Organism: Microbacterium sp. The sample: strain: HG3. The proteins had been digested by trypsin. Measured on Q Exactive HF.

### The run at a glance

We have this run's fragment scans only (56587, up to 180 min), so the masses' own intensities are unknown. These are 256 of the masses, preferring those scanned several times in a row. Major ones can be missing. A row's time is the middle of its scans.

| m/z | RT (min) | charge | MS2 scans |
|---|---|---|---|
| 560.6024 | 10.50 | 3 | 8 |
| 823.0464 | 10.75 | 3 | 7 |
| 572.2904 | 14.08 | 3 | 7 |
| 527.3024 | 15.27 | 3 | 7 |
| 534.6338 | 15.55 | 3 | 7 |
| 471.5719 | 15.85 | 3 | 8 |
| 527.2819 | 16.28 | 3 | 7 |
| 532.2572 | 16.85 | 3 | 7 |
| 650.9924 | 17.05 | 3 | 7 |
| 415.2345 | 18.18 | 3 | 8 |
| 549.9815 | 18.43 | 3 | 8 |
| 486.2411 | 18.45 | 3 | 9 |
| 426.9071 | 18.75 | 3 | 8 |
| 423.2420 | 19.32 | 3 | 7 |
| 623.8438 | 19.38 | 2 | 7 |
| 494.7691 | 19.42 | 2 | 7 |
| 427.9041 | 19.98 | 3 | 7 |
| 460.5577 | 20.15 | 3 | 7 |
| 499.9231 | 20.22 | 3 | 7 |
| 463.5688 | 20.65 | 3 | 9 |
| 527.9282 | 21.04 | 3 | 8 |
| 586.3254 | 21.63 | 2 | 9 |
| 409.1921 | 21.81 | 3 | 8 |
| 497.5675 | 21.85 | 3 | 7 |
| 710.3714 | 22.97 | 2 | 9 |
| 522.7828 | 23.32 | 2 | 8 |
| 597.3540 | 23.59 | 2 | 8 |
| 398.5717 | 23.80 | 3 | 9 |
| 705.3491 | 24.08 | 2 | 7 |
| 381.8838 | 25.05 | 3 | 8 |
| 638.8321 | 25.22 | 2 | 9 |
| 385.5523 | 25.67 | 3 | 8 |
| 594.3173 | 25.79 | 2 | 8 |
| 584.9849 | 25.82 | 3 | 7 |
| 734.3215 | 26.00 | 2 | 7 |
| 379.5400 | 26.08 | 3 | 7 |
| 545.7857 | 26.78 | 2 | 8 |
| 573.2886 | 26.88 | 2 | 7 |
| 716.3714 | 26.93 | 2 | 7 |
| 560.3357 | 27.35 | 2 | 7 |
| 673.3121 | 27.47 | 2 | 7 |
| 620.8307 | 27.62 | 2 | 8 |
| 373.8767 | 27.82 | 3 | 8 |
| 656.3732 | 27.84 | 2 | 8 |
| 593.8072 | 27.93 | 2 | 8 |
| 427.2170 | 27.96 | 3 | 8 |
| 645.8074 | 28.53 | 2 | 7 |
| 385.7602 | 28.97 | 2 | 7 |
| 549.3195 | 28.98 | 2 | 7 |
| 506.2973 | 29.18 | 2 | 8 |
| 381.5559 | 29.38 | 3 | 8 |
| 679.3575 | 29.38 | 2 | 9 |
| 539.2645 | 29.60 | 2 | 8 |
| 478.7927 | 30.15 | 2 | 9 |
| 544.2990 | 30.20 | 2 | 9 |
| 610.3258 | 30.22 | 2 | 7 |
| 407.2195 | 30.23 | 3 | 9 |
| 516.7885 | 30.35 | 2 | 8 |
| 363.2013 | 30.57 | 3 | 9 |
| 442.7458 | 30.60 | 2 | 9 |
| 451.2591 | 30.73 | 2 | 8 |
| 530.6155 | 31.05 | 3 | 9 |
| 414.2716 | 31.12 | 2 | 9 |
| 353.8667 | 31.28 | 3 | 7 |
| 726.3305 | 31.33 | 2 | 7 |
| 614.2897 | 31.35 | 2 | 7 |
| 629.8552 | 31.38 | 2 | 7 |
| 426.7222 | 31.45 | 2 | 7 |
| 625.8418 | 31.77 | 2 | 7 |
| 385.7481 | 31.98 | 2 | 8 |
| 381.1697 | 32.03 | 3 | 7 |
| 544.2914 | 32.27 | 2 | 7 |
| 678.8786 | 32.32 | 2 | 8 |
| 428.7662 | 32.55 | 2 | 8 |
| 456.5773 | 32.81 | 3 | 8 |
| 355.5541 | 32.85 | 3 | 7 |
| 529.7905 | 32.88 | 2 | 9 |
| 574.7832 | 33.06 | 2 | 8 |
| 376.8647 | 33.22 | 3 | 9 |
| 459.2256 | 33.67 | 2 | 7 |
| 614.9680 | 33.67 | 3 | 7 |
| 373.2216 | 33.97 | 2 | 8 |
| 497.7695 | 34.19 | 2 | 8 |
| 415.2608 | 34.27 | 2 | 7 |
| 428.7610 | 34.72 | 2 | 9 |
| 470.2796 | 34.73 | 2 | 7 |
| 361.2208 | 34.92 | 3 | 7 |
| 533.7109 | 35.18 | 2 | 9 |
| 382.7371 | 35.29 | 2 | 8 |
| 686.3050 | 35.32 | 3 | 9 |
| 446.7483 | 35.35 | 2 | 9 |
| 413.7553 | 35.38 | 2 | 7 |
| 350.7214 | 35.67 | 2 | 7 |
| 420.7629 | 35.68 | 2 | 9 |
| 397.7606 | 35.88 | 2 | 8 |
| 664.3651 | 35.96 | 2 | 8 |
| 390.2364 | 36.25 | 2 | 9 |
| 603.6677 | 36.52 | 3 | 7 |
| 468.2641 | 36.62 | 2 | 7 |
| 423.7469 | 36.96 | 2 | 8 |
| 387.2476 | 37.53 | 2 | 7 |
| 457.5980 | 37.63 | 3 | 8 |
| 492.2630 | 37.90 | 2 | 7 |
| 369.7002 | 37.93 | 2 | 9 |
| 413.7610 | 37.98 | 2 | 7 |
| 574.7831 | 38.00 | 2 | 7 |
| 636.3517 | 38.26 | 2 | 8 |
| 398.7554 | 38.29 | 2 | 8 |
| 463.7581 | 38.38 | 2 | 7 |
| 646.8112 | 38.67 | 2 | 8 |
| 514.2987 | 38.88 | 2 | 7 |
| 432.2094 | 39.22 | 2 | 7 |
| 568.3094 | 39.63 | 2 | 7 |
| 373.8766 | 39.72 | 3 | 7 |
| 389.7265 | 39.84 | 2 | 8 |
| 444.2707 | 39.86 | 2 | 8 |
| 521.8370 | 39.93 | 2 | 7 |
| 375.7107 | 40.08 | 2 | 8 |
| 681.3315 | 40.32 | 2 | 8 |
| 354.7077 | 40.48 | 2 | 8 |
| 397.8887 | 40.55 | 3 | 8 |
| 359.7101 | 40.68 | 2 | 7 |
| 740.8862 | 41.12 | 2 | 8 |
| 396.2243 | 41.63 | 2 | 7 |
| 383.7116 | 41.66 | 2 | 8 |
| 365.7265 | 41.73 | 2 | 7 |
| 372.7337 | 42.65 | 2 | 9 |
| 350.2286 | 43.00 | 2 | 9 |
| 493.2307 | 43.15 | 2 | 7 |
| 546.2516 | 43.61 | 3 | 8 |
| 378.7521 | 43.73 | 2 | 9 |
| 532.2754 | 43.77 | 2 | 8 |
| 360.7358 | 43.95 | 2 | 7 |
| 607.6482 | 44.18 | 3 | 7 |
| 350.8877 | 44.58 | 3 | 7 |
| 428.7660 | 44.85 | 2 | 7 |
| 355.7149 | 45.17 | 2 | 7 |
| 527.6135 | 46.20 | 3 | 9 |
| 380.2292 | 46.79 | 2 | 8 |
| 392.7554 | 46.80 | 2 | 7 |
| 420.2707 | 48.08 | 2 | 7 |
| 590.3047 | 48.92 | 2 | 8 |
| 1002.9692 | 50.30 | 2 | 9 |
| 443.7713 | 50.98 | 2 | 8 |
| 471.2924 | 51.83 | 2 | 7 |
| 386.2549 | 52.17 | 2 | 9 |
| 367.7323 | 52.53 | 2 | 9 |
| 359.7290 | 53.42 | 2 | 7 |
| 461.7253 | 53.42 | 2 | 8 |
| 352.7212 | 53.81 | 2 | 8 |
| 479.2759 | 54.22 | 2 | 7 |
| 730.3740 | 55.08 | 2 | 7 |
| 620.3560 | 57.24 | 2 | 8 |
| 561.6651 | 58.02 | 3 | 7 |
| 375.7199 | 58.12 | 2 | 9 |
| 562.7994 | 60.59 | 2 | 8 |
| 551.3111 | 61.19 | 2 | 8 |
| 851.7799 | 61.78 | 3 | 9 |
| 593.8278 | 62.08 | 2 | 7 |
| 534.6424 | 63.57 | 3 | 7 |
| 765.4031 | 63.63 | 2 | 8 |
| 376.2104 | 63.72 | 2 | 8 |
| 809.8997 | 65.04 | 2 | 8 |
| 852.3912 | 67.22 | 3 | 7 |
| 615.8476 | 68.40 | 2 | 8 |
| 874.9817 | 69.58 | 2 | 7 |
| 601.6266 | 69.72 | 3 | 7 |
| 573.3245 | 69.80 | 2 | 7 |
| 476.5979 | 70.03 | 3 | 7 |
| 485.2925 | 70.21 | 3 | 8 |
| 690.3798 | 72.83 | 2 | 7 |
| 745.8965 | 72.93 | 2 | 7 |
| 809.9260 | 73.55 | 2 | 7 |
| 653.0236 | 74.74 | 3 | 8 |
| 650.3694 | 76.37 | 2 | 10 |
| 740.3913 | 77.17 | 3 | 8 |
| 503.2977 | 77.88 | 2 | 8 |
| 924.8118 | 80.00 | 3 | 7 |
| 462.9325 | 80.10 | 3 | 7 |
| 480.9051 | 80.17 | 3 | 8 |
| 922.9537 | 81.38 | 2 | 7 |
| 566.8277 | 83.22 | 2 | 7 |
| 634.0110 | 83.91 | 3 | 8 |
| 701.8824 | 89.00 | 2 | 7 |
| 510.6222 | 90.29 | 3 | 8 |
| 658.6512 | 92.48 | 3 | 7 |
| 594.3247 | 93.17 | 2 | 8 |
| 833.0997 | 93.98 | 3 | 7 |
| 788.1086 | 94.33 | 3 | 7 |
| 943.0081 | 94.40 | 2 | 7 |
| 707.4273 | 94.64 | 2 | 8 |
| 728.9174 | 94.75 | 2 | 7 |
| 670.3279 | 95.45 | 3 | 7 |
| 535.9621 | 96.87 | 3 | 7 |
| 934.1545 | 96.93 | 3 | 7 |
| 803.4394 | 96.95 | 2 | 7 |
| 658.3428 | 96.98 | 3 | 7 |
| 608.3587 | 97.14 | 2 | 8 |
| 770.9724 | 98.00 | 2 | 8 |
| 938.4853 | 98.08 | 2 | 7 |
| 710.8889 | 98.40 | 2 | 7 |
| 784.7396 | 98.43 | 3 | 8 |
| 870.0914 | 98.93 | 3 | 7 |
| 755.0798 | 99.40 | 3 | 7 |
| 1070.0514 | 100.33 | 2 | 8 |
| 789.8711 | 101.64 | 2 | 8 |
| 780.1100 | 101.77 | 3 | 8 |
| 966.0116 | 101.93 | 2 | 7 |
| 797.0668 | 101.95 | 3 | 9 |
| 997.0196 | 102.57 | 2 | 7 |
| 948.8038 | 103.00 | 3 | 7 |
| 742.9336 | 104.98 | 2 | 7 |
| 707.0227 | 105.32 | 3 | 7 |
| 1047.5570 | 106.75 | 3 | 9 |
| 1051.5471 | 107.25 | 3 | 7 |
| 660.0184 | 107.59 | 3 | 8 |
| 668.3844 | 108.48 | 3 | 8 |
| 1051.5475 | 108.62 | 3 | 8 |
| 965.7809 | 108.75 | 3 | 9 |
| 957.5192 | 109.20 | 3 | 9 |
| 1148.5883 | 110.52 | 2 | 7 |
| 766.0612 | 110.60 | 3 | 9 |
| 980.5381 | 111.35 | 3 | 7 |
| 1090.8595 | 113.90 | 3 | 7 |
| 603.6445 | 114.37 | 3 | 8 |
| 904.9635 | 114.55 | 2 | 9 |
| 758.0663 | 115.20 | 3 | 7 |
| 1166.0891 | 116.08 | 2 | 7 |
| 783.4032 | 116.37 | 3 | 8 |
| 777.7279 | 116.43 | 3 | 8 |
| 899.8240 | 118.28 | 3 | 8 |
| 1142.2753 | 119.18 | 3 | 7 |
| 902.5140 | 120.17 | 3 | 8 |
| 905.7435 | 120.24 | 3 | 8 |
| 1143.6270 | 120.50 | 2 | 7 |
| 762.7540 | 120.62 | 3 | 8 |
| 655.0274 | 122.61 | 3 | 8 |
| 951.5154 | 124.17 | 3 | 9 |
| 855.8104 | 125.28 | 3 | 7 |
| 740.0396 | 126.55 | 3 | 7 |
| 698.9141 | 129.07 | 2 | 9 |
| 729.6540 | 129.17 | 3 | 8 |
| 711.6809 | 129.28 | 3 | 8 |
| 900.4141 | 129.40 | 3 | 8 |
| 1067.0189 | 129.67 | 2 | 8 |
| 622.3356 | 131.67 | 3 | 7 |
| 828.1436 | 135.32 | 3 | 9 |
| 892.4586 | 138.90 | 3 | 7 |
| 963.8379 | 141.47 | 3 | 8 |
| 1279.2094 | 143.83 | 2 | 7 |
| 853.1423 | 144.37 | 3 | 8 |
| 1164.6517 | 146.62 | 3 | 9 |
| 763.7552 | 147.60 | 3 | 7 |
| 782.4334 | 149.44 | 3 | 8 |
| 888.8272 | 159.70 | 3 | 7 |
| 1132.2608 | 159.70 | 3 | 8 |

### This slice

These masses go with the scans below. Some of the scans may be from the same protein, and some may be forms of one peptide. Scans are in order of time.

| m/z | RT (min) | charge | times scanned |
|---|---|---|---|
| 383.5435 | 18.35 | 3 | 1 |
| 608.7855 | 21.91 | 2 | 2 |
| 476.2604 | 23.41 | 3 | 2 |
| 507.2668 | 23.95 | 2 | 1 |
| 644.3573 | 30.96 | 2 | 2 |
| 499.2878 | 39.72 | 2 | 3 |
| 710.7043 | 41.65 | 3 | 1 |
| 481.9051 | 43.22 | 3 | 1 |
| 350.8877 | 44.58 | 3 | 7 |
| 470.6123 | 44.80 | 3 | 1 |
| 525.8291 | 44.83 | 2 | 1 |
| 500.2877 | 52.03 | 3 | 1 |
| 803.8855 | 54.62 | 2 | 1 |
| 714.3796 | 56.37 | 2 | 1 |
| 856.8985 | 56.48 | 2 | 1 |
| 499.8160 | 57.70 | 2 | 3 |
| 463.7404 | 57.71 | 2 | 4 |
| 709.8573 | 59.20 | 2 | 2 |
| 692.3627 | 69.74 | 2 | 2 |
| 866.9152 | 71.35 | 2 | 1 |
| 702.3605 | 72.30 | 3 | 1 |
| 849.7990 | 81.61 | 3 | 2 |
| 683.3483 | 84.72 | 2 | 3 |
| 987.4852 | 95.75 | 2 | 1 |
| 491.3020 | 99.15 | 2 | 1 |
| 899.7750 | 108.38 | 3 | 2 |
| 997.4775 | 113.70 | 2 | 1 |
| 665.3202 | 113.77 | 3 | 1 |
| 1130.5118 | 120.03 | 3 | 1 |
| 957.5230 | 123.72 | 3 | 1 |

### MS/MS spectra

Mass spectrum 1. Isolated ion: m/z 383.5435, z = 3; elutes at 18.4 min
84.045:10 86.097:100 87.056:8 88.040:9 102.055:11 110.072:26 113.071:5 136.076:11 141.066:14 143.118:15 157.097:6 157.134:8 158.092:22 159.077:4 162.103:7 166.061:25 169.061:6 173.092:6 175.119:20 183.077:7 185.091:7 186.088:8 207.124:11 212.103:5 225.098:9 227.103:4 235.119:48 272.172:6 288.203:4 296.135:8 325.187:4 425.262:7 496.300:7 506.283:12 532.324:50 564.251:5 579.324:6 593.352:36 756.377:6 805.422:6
First choice: NAEAGIPAHIR, confident
Annotated peaks:
175.119  y1
288.203  y2
425.262  y3
496.300  y4
593.352  y5
186.088  b2
169.061  b2-NH3
87.056  a1
158.092  a2
84.045  immonium E-H2O
86.097  immonium L/I
102.055  immonium E
110.072  immonium H

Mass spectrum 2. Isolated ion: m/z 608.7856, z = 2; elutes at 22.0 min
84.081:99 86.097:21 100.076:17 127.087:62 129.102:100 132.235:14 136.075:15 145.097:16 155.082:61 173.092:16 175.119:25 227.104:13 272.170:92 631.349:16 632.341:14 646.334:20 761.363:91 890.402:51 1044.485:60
First choice: ATGPEDC(cam)TLPR, confident
Annotated peaks:
175.119  y1
272.170  y2
646.334  y5
761.363  y6
890.402  y7
1044.485  y9
173.092  b2
155.082  b2-H2O
145.097  a2
227.104  int PE
86.097  immonium L/I

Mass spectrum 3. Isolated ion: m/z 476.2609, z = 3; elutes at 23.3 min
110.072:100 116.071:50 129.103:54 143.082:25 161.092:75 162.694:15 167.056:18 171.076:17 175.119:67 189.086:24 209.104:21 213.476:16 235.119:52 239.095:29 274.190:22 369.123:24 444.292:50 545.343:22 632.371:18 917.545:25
First choice: TSSPHATLSTGIVR, confident
Annotated peaks:
175.119  y1
274.190  y2
444.292  y4
545.343  y5
632.371  y6
917.545  y9
189.086  b2
171.076  b2-H2O
161.092  a2
209.104  int HA
235.119  int PH
110.072  immonium H

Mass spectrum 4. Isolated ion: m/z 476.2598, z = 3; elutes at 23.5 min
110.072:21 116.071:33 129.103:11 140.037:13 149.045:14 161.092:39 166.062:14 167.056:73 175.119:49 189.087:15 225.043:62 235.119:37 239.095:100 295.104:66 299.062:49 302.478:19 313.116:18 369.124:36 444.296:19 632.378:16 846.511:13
The same precursor as scan 3 and at about the same time. Shared peaks include scan 3's b2, y1, y4 and y6.
First choice: TSSPHATLSTGIVR, fairly confident
Annotated peaks:
175.119  y1
444.296  y4
632.378  y6
846.511  y8
189.087  b2
161.092  a2
110.072  immonium H

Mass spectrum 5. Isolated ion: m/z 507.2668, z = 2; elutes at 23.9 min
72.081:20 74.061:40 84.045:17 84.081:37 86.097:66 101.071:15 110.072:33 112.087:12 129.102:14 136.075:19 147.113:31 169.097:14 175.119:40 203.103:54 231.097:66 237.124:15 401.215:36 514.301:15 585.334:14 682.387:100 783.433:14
First choice: TETPALPER, confident
Annotated peaks:
175.119  y1
401.215  y3
514.301  y4
585.334  y5
682.387  y6
783.433  y7
231.097  b2
74.061  a1
203.103  a2
169.097  int PA
84.045  immonium E-H2O
86.097  immonium L/I
112.087  immonium R-NH3

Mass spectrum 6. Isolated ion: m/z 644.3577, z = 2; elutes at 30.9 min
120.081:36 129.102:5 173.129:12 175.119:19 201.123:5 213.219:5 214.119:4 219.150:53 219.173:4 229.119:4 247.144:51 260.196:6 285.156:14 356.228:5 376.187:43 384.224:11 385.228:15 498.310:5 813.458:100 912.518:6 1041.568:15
First choice: FVEVPGGGEIKR, fairly confident
Annotated peaks:
175.119  y1
813.458  y8
912.518  y9
1041.568  y10
247.144  b2
376.187  b3
219.150  a2
201.123  int VE-CO
229.119  int VE
120.081  immonium F

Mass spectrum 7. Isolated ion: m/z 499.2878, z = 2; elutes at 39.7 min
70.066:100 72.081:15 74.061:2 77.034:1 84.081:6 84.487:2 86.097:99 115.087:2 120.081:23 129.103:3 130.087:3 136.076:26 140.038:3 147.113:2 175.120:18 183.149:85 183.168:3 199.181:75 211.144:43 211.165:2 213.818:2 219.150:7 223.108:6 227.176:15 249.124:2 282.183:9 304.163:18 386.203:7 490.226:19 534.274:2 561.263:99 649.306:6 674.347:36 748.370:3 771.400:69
First choice: LIPLAGEER, confident
Annotated peaks:
175.120  y1
304.163  y2
490.226  y4
561.263  y5
674.347  y6
771.400  y7
386.203  y7^2
227.176  b2
199.181  a2
183.149  int IP-CO
211.144  int IP
282.183  int PLA
70.066  immonium P
86.097  immonium L/I

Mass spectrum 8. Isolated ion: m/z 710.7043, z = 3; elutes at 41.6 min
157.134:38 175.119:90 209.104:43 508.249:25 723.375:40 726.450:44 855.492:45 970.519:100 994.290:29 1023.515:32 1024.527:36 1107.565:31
First choice: PRSPLGDTQAHDEPLLVER, fairly confident
Annotated peaks:
175.119  y1
726.450  y6
855.492  y7
970.519  y8
1107.565  y9
723.375  b7
1023.515  b10
209.104  int AH
1024.527  b10 13C

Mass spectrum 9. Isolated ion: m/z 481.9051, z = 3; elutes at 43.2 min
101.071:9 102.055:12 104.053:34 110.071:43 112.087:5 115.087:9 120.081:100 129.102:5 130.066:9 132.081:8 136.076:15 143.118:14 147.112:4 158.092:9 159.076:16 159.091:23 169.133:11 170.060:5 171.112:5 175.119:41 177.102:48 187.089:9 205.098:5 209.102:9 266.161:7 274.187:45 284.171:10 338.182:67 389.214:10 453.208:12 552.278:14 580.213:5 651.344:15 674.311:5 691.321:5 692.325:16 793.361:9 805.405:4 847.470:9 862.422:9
First choice: WSDHAPVVVDYR, confident
Annotated peaks:
175.119  y1
338.182  y2
453.208  y3
552.278  y4
651.344  y5
847.470  y7
793.361  b7
158.092  y1-NH3
110.071  immonium H
112.087  immonium R-NH3
136.076  immonium Y
159.091  immonium W

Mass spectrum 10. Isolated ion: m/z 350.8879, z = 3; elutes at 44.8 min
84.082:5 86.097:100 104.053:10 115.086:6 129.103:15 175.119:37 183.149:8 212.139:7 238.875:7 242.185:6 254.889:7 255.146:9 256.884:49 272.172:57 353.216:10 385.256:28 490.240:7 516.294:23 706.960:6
First choice: LKVPPMLPR, confident
Annotated peaks:
175.119  y1
272.172  y2
385.256  y3
516.294  y4
242.185  b2
255.146  y2-NH3
84.082  immonium K-NH3
86.097  immonium L/I
104.053  immonium M

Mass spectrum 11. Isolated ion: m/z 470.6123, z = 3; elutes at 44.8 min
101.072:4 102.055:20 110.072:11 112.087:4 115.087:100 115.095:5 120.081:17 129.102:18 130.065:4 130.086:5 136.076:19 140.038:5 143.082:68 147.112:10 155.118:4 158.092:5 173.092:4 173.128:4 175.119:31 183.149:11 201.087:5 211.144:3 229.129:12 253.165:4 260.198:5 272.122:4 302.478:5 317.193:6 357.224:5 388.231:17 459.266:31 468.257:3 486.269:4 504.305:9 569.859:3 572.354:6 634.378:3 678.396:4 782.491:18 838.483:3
First choice: AAESLRPIIAAAAR, confident
Annotated peaks:
175.119  y1
317.193  y3
388.231  y4
459.266  y5
572.354  y6
782.491  y8
569.859  y11^2
634.378  y12^2
143.082  b2
272.122  b3
838.483  b8
158.092  y1-NH3
229.129  y2-NH3
115.087  a2
173.092  int AE-CO
183.149  int PI-CO
201.087  int AE
211.144  int PI
357.224  int SLR
486.269  int ESLR
102.055  immonium E
112.087  immonium R-NH3

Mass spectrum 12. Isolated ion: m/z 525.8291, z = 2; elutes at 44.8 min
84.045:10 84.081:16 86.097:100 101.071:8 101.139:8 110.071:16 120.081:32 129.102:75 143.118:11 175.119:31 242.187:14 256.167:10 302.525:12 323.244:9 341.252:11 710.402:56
First choice: LKVPPMLPR, fairly confident
Annotated peaks:
175.119  y1
710.402  y6
242.187  b2
341.252  b3
323.244  b3-H2O
84.081  immonium K-NH3
86.097  immonium L/I

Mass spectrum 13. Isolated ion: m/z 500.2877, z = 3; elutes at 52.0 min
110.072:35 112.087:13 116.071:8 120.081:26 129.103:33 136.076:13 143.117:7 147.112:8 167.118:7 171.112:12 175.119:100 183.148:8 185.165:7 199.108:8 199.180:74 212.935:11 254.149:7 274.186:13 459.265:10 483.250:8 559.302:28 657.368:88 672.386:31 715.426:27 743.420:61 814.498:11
First choice: RIMTGLAVPTNIGR, fairly confident
Annotated peaks:
175.119  y1
459.265  y4
657.368  y6
559.302  b5
672.386  b6
743.420  b7
715.426  a7
143.117  int GL-CO
171.112  int GL
199.108  int PT
112.087  immonium R-NH3

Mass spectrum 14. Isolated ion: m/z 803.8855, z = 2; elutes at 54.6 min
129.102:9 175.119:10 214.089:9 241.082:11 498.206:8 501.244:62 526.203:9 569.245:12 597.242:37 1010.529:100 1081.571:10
First choice: WSDHAPVVVDYRY, fairly confident
Annotated peaks:
501.244  y3
1010.529  y8
1081.571  y9
526.203  b4
597.242  b5
498.206  a4
569.245  a5

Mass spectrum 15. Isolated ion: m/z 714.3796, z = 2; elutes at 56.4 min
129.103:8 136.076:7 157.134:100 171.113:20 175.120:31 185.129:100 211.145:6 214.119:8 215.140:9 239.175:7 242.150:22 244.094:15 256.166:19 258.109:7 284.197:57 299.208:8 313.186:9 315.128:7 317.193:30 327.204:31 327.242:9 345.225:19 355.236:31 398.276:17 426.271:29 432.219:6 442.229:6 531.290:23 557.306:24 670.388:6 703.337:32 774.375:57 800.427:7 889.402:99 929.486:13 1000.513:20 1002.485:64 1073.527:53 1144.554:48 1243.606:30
First choice: ALVAAIDAGDVDAAR, confident
Annotated peaks:
175.120  y1
317.193  y3
432.219  y4
531.290  y5
703.337  y7
774.375  y8
889.402  y9
1002.485  y10
1073.527  y11
1144.554  y12
185.129  b2
284.197  b3
355.236  b4
426.271  b5
157.134  a2
327.242  a4
398.276  a5
171.113  int VA
244.094  int DAG
256.166  int AAI
258.109  int DAA
Probable co-eluting peptide: AIGGEAEELPDGLR (2+, m/z 713.86): b3 242.150, y3 345.225, y5 557.306, y6 670.388

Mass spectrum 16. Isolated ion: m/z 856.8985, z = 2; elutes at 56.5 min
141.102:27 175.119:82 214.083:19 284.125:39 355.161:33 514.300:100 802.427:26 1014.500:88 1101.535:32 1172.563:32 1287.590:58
First choice: APDAADASPDLEAQWR, confident
Annotated peaks:
175.119  y1
802.427  y6
1014.500  y8
1101.535  y9
1172.563  y10
1287.590  y11
284.125  b3
355.161  b4
141.102  a2

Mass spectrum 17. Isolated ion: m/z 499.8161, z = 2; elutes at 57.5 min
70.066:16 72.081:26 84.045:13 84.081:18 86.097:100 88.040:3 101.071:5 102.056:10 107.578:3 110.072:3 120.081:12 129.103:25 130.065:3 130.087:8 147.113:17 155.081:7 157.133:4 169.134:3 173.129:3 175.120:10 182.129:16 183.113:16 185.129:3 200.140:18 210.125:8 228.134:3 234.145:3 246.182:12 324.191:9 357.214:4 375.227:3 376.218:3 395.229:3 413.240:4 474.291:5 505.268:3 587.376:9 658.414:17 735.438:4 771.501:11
First choice: QVLALVEVK, confident
Annotated peaks:
147.113  y1
246.182  y2
375.227  y3
474.291  y4
587.376  y5
658.414  y6
771.501  y7
228.134  b2
129.103  y1-H2O
130.087  y1-NH3
357.214  y3-H2O
210.125  b2-H2O
324.191  b3-NH3
395.229  b4-NH3
735.438  b7-H2O
101.071  a1
200.140  a2
157.133  int LA-CO
185.129  int LA
413.240  int ALVE
72.081  immonium V
84.045  immonium E-H2O
84.081  immonium K-NH3
86.097  immonium L/I
102.056  immonium E

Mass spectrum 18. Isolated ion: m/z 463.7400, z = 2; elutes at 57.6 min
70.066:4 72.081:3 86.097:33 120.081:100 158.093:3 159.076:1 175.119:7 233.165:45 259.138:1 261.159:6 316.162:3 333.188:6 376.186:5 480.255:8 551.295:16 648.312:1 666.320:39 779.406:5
First choice: FLDAFGTR, confident
Annotated peaks:
175.119  y1
333.188  y3
480.255  y4
551.295  y5
666.320  y6
779.406  y7
261.159  b2
376.186  b3
158.093  y1-NH3
259.138  y2-NH3
316.162  y3-NH3
648.312  y6-H2O
233.165  a2
159.076  int GT
86.097  immonium L/I
120.081  immonium F

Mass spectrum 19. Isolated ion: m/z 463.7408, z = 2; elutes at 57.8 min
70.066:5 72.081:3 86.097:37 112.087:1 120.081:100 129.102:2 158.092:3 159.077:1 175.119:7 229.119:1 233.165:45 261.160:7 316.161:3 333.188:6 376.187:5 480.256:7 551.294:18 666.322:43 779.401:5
The same precursor as scan 18 and at about the same time. Shared peaks include that scan's b2, b3, y1, y3, y4, y5, y6 and y7.
First choice: FLDAFGTR, confident
Annotated peaks:
175.119  y1
333.188  y3
480.256  y4
551.294  y5
666.322  y6
779.401  y7
261.160  b2
376.187  b3
158.092  y1-NH3
316.161  y3-NH3
233.165  a2
159.077  int GT
229.119  int LD
86.097  immonium L/I
112.087  immonium R-NH3
120.081  immonium F

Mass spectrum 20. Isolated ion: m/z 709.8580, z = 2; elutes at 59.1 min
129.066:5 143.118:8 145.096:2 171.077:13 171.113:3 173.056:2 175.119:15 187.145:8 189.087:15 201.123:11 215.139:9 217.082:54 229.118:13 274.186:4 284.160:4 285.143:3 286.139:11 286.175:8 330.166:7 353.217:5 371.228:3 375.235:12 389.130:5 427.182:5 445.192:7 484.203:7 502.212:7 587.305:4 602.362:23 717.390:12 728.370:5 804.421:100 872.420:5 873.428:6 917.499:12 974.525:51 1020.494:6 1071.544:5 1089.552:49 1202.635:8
First choice: TDLDGISDNITVR, confident
Annotated peaks:
175.119  y1
274.186  y2
375.235  y3
602.362  y5
717.390  y6
804.421  y7
917.499  y8
974.525  y9
1089.552  y10
1202.635  y11
217.082  b2
330.166  b3
445.192  b4
502.212  b5
1071.544  y10-H2O
427.182  b4-H2O
484.203  b5-H2O
189.087  a2
143.118  int GI-CO
171.113  int GI
173.056  int DG
187.145  int IT-CO
201.123  int IS
215.139  int IT
229.118  int DL
286.139  int LDG

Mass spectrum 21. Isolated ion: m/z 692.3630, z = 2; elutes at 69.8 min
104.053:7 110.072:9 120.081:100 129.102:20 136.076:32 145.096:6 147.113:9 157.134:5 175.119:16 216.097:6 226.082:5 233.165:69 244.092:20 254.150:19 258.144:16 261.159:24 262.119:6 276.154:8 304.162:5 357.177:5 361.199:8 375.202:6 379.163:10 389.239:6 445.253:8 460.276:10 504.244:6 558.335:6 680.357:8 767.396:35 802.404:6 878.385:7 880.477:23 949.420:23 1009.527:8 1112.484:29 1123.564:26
First choice: LFNELSGYAIEK, confident
Annotated peaks:
147.113  y1
276.154  y2
389.239  y3
460.276  y4
680.357  y6
767.396  y7
880.477  y8
1009.527  y9
1123.564  y10
261.159  b2
375.202  b3
504.244  b4
129.102  y1-H2O
258.144  y2-H2O
233.165  a2
216.097  int NE-CO
226.082  int NE-H2O
244.092  int NE
262.119  int FN
357.177  int NEL
379.163  int SGYA
120.081  immonium F
136.076  immonium Y

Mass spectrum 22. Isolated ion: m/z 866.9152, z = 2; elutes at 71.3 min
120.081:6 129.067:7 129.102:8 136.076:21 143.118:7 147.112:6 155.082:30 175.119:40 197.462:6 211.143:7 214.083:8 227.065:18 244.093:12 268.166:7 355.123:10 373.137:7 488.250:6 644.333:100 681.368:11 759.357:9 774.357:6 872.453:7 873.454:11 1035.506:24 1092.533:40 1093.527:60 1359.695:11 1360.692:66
First choice: unknown
Part of the spectrum fits: EDQPGLGYLDPVTGDR (2+, m/z 866.41): y1 175.119, b3 373.137, y6 644.333, y8 872.453, y9 1035.506, y10 1092.533, y13 1359.695

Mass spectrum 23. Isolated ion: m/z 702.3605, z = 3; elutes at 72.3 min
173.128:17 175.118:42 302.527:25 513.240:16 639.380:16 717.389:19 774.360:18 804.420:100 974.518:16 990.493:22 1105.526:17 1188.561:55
Against scan 20, this peptide measures about 686.36 Da heavier. Recurring here: that scan's y1, y6, y7 and y9. Moved by the same mass: that scan's b5 to 1188.561 (b11 here).
First choice: GIC(cam)SLRTDLDGISDNITVR, fairly confident
Annotated peaks:
175.118  y1
717.389  y6
804.420  y7
974.518  y9
1188.561  b11
513.240  b5-H2O

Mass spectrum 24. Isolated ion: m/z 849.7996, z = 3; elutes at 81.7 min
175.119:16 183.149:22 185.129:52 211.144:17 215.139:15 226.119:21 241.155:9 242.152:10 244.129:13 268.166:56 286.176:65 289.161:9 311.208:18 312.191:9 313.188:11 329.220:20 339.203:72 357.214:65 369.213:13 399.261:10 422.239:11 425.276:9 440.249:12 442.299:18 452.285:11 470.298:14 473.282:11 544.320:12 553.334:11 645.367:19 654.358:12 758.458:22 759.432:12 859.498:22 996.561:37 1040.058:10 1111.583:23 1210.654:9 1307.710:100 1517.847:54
First choice: LATAITSVDGTPLPVDHTLTAALNR, confident
Annotated peaks:
175.119  y1
289.161  y2
473.282  y4
544.320  y5
645.367  y6
758.458  y7
859.498  y8
996.561  y9
1111.583  y10
1210.654  y11
1307.710  y12
654.358  y12^2
1517.847  y14
759.432  y14^2
185.129  b2
286.176  b3
357.214  b4
470.298  b5
268.166  b3-H2O
339.203  b4-H2O
452.285  b5-H2O
553.334  b6-H2O
329.220  a4
183.149  int PL-CO
211.144  int PL
215.139  int IT
226.119  int ATA-H2O
244.129  int ATA
312.191  int TPL
369.213  int GTPL

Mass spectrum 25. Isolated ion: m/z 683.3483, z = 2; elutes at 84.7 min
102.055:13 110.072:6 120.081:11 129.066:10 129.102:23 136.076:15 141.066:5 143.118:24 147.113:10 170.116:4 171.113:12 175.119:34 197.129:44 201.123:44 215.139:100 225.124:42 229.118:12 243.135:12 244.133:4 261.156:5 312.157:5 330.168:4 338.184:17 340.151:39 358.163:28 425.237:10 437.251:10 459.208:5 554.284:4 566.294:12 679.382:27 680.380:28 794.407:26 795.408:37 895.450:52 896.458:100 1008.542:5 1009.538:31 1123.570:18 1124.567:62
First choice: ELDITDLEVYR, confident
Annotated peaks:
175.119  y1
338.184  y2
437.251  y3
566.294  y4
679.382  y5
794.407  y6
895.450  y7
1008.542  y8
1123.570  y9
243.135  b2
358.163  b3
225.124  b2-H2O
340.151  b3-H2O
554.284  b5-H2O
102.055  a1
215.139  a2
330.168  a3
201.123  int LD-CO
229.118  int LD
459.208  int TDLE
136.076  immonium Y

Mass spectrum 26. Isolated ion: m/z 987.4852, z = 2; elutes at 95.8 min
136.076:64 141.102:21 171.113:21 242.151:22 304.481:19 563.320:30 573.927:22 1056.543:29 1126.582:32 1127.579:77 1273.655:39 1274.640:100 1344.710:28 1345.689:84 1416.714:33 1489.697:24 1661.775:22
First choice: VASGDQAAFATLYDTLSSR with an M+1 precursor, tentative
Annotated peaks:
563.320  y5
1126.582  y10
1273.655  y11
171.113  b2
136.076  immonium Y
1127.579  y10 13C

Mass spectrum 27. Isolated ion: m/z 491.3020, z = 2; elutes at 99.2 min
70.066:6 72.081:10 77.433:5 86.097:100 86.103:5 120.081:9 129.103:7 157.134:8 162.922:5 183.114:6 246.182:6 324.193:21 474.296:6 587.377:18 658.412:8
Compared with scan 17, this peptide measures about 17.03 Da lighter. The peaks in common include that scan's y2, y4, y5 and y6.
First choice: (pyro)-QVLALVEVK, confident
Annotated peaks:
246.182  y2
474.296  y4
587.377  y5
658.412  y6
324.193  b3
129.103  y1-H2O
183.114  a2
72.081  immonium V
86.097  immonium L/I

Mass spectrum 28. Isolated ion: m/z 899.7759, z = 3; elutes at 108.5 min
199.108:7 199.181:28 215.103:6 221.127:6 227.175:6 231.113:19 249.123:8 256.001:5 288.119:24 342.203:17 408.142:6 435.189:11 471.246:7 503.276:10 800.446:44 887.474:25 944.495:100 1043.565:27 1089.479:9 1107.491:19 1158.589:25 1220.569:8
First choice: LLDEYATDDAIFTADVGSPTVWAAR, fairly confident
Annotated peaks:
503.276  y4
800.446  y7
887.474  y8
944.495  y9
1043.565  y10
1158.589  y11
227.175  b2
342.203  b3
471.246  b4
1107.491  b10
1220.569  b11
1089.479  b10-H2O
199.181  a2
199.108  int PT
215.103  int DV
221.127  int FT-CO
231.113  int FT-H2O
249.123  int FT
288.119  int ATD
408.142  int DEY
435.189  int FTAD

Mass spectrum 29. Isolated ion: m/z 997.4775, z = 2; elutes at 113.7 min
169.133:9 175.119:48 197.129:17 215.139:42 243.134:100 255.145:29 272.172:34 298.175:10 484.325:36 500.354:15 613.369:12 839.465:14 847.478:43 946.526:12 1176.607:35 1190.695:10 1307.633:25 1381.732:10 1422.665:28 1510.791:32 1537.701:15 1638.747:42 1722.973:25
First choice: LEITDDMDDVTMDLLVR, confident
Annotated peaks:
175.119  y1
500.354  y4
847.478  y7
946.526  y8
1176.607  y10
1307.633  y11
1422.665  y12
1537.701  y13
1638.747  y14
243.134  b2
215.139  a2

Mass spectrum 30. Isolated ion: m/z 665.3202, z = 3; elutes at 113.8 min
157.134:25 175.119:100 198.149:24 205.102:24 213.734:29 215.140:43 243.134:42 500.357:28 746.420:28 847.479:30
Same neutral mass as scan 29, at another charge and at about the same time. Recurring here: scan 29's b2, y1, y4 and y7.
First choice: LEITDDMDDVTMDLLVR, fairly confident
Annotated peaks:
175.119  y1
500.357  y4
746.420  y6
847.479  y7
243.134  b2
215.140  a2

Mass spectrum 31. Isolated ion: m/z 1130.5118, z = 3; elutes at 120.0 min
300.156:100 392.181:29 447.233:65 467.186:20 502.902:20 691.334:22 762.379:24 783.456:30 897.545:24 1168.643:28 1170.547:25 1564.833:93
First choice: ADLYDLIDYESYNHFDSGVFNFTVDNTGR with an M+2 precursor, tentative
Annotated peaks:
447.233  y4
762.379  y7
300.156  b3
691.334  b6
392.181  int DLY

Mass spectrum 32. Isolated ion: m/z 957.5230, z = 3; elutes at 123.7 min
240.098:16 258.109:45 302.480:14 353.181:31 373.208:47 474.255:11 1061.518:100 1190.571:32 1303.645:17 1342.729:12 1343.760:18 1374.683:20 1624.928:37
First choice: PTVRSAARSVVAGGLALAVMTALSAC(cam)SPR with an M+1 precursor, doubtful or ARADLVEAVIALASIALEQSRTLDDAR with an M+3 precursor, doubtful or ARADLVEAVIALASIALEQ(deam)SRTLDDAR with an M+2 precursor, doubtful
Annotated peaks, taking the likeliest candidate: -

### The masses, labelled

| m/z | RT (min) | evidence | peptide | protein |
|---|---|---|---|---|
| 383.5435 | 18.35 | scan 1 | NAEAGIPAHIR | ppk |
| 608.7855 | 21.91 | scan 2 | ATGPEDC(cam)TLPR | - |
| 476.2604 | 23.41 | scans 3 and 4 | TSSPHATLSTGIVR | - |
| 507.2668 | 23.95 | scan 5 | TETPALPER | - |
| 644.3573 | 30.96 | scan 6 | FVEVPGGGEIKR | ppk |
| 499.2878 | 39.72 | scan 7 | LIPLAGEER | - |
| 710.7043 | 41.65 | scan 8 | PRSPLGDTQAHDEPLLVER | - |
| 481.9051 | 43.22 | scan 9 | WSDHAPVVVDYR | Exodeoxyribonuclease III (A0AAD3ZYR8) |
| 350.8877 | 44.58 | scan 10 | LKVPPMLPR | ppk |
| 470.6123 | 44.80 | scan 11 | AAESLRPIIAAAAR | - |
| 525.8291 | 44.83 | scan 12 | LKVPPMLPR | ppk |
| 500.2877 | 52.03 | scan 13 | RIMTGLAVPTNIGR | ppk |
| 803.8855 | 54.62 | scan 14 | WSDHAPVVVDYRY | Exodeoxyribonuclease III (A0AAD3ZYR8) |
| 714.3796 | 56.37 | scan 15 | ALVAAIDAGDVDAAR | - |
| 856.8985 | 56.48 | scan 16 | APDAADASPDLEAQWR | - |
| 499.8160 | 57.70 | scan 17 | QVLALVEVK | ppk |
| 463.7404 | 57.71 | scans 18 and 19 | FLDAFGTR | Exodeoxyribonuclease III (A0AAD3ZYR8) |
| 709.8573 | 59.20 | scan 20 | TDLDGISDNITVR | ppk |
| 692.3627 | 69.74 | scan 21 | LFNELSGYAIEK | ppk |
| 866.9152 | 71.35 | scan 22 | unknown | - |
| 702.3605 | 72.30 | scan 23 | GIC(cam)SLRTDLDGISDNITVR | ppk |
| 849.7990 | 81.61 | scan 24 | LATAITSVDGTPLPVDHTLTAALNR | - |
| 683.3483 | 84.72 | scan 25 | ELDITDLEVYR | ppk |
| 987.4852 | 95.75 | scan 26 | VASGDQAAFATLYDTLSSR with an M+1 precursor (uncertain) | - |
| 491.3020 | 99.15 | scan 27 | (pyro)-QVLALVEVK | ppk |
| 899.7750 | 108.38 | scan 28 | LLDEYATDDAIFTADVGSPTVWAAR | - |
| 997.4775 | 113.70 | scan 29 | LEITDDMDDVTMDLLVR | ppk |
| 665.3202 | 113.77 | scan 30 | LEITDDMDDVTMDLLVR | ppk |
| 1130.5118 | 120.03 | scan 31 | ADLYDLIDYESYNHFDSGVFNFTVDNTGR with an M+2 precursor (uncertain) | - |
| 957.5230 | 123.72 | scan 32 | PTVRSAARSVVAGGLALAVMTALSAC(cam)SPR with an M+1 precursor (only a guess) | - |

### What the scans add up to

- Scans 1, 6, 10, 12, 13, 17, 20, 21, 23, 25, 27, 29 and 30: 10 peptides of Polyphosphate kinase (ppk, A0AAJ5V9S4, Microbacterium maritypicum). These scans cover residues 87-100, 203-223, 287-314, 423-431, 515-526, 552-562 and 593-611 of its 721 residues.
- Scans 9, 14, 18 and 19: 3 peptides of Exodeoxyribonuclease III (F6W70_15105, A0AAD3ZYR8, Microbacterium maritypicum). These scans cover residues 139-146 and 277-289 of its 289 residues.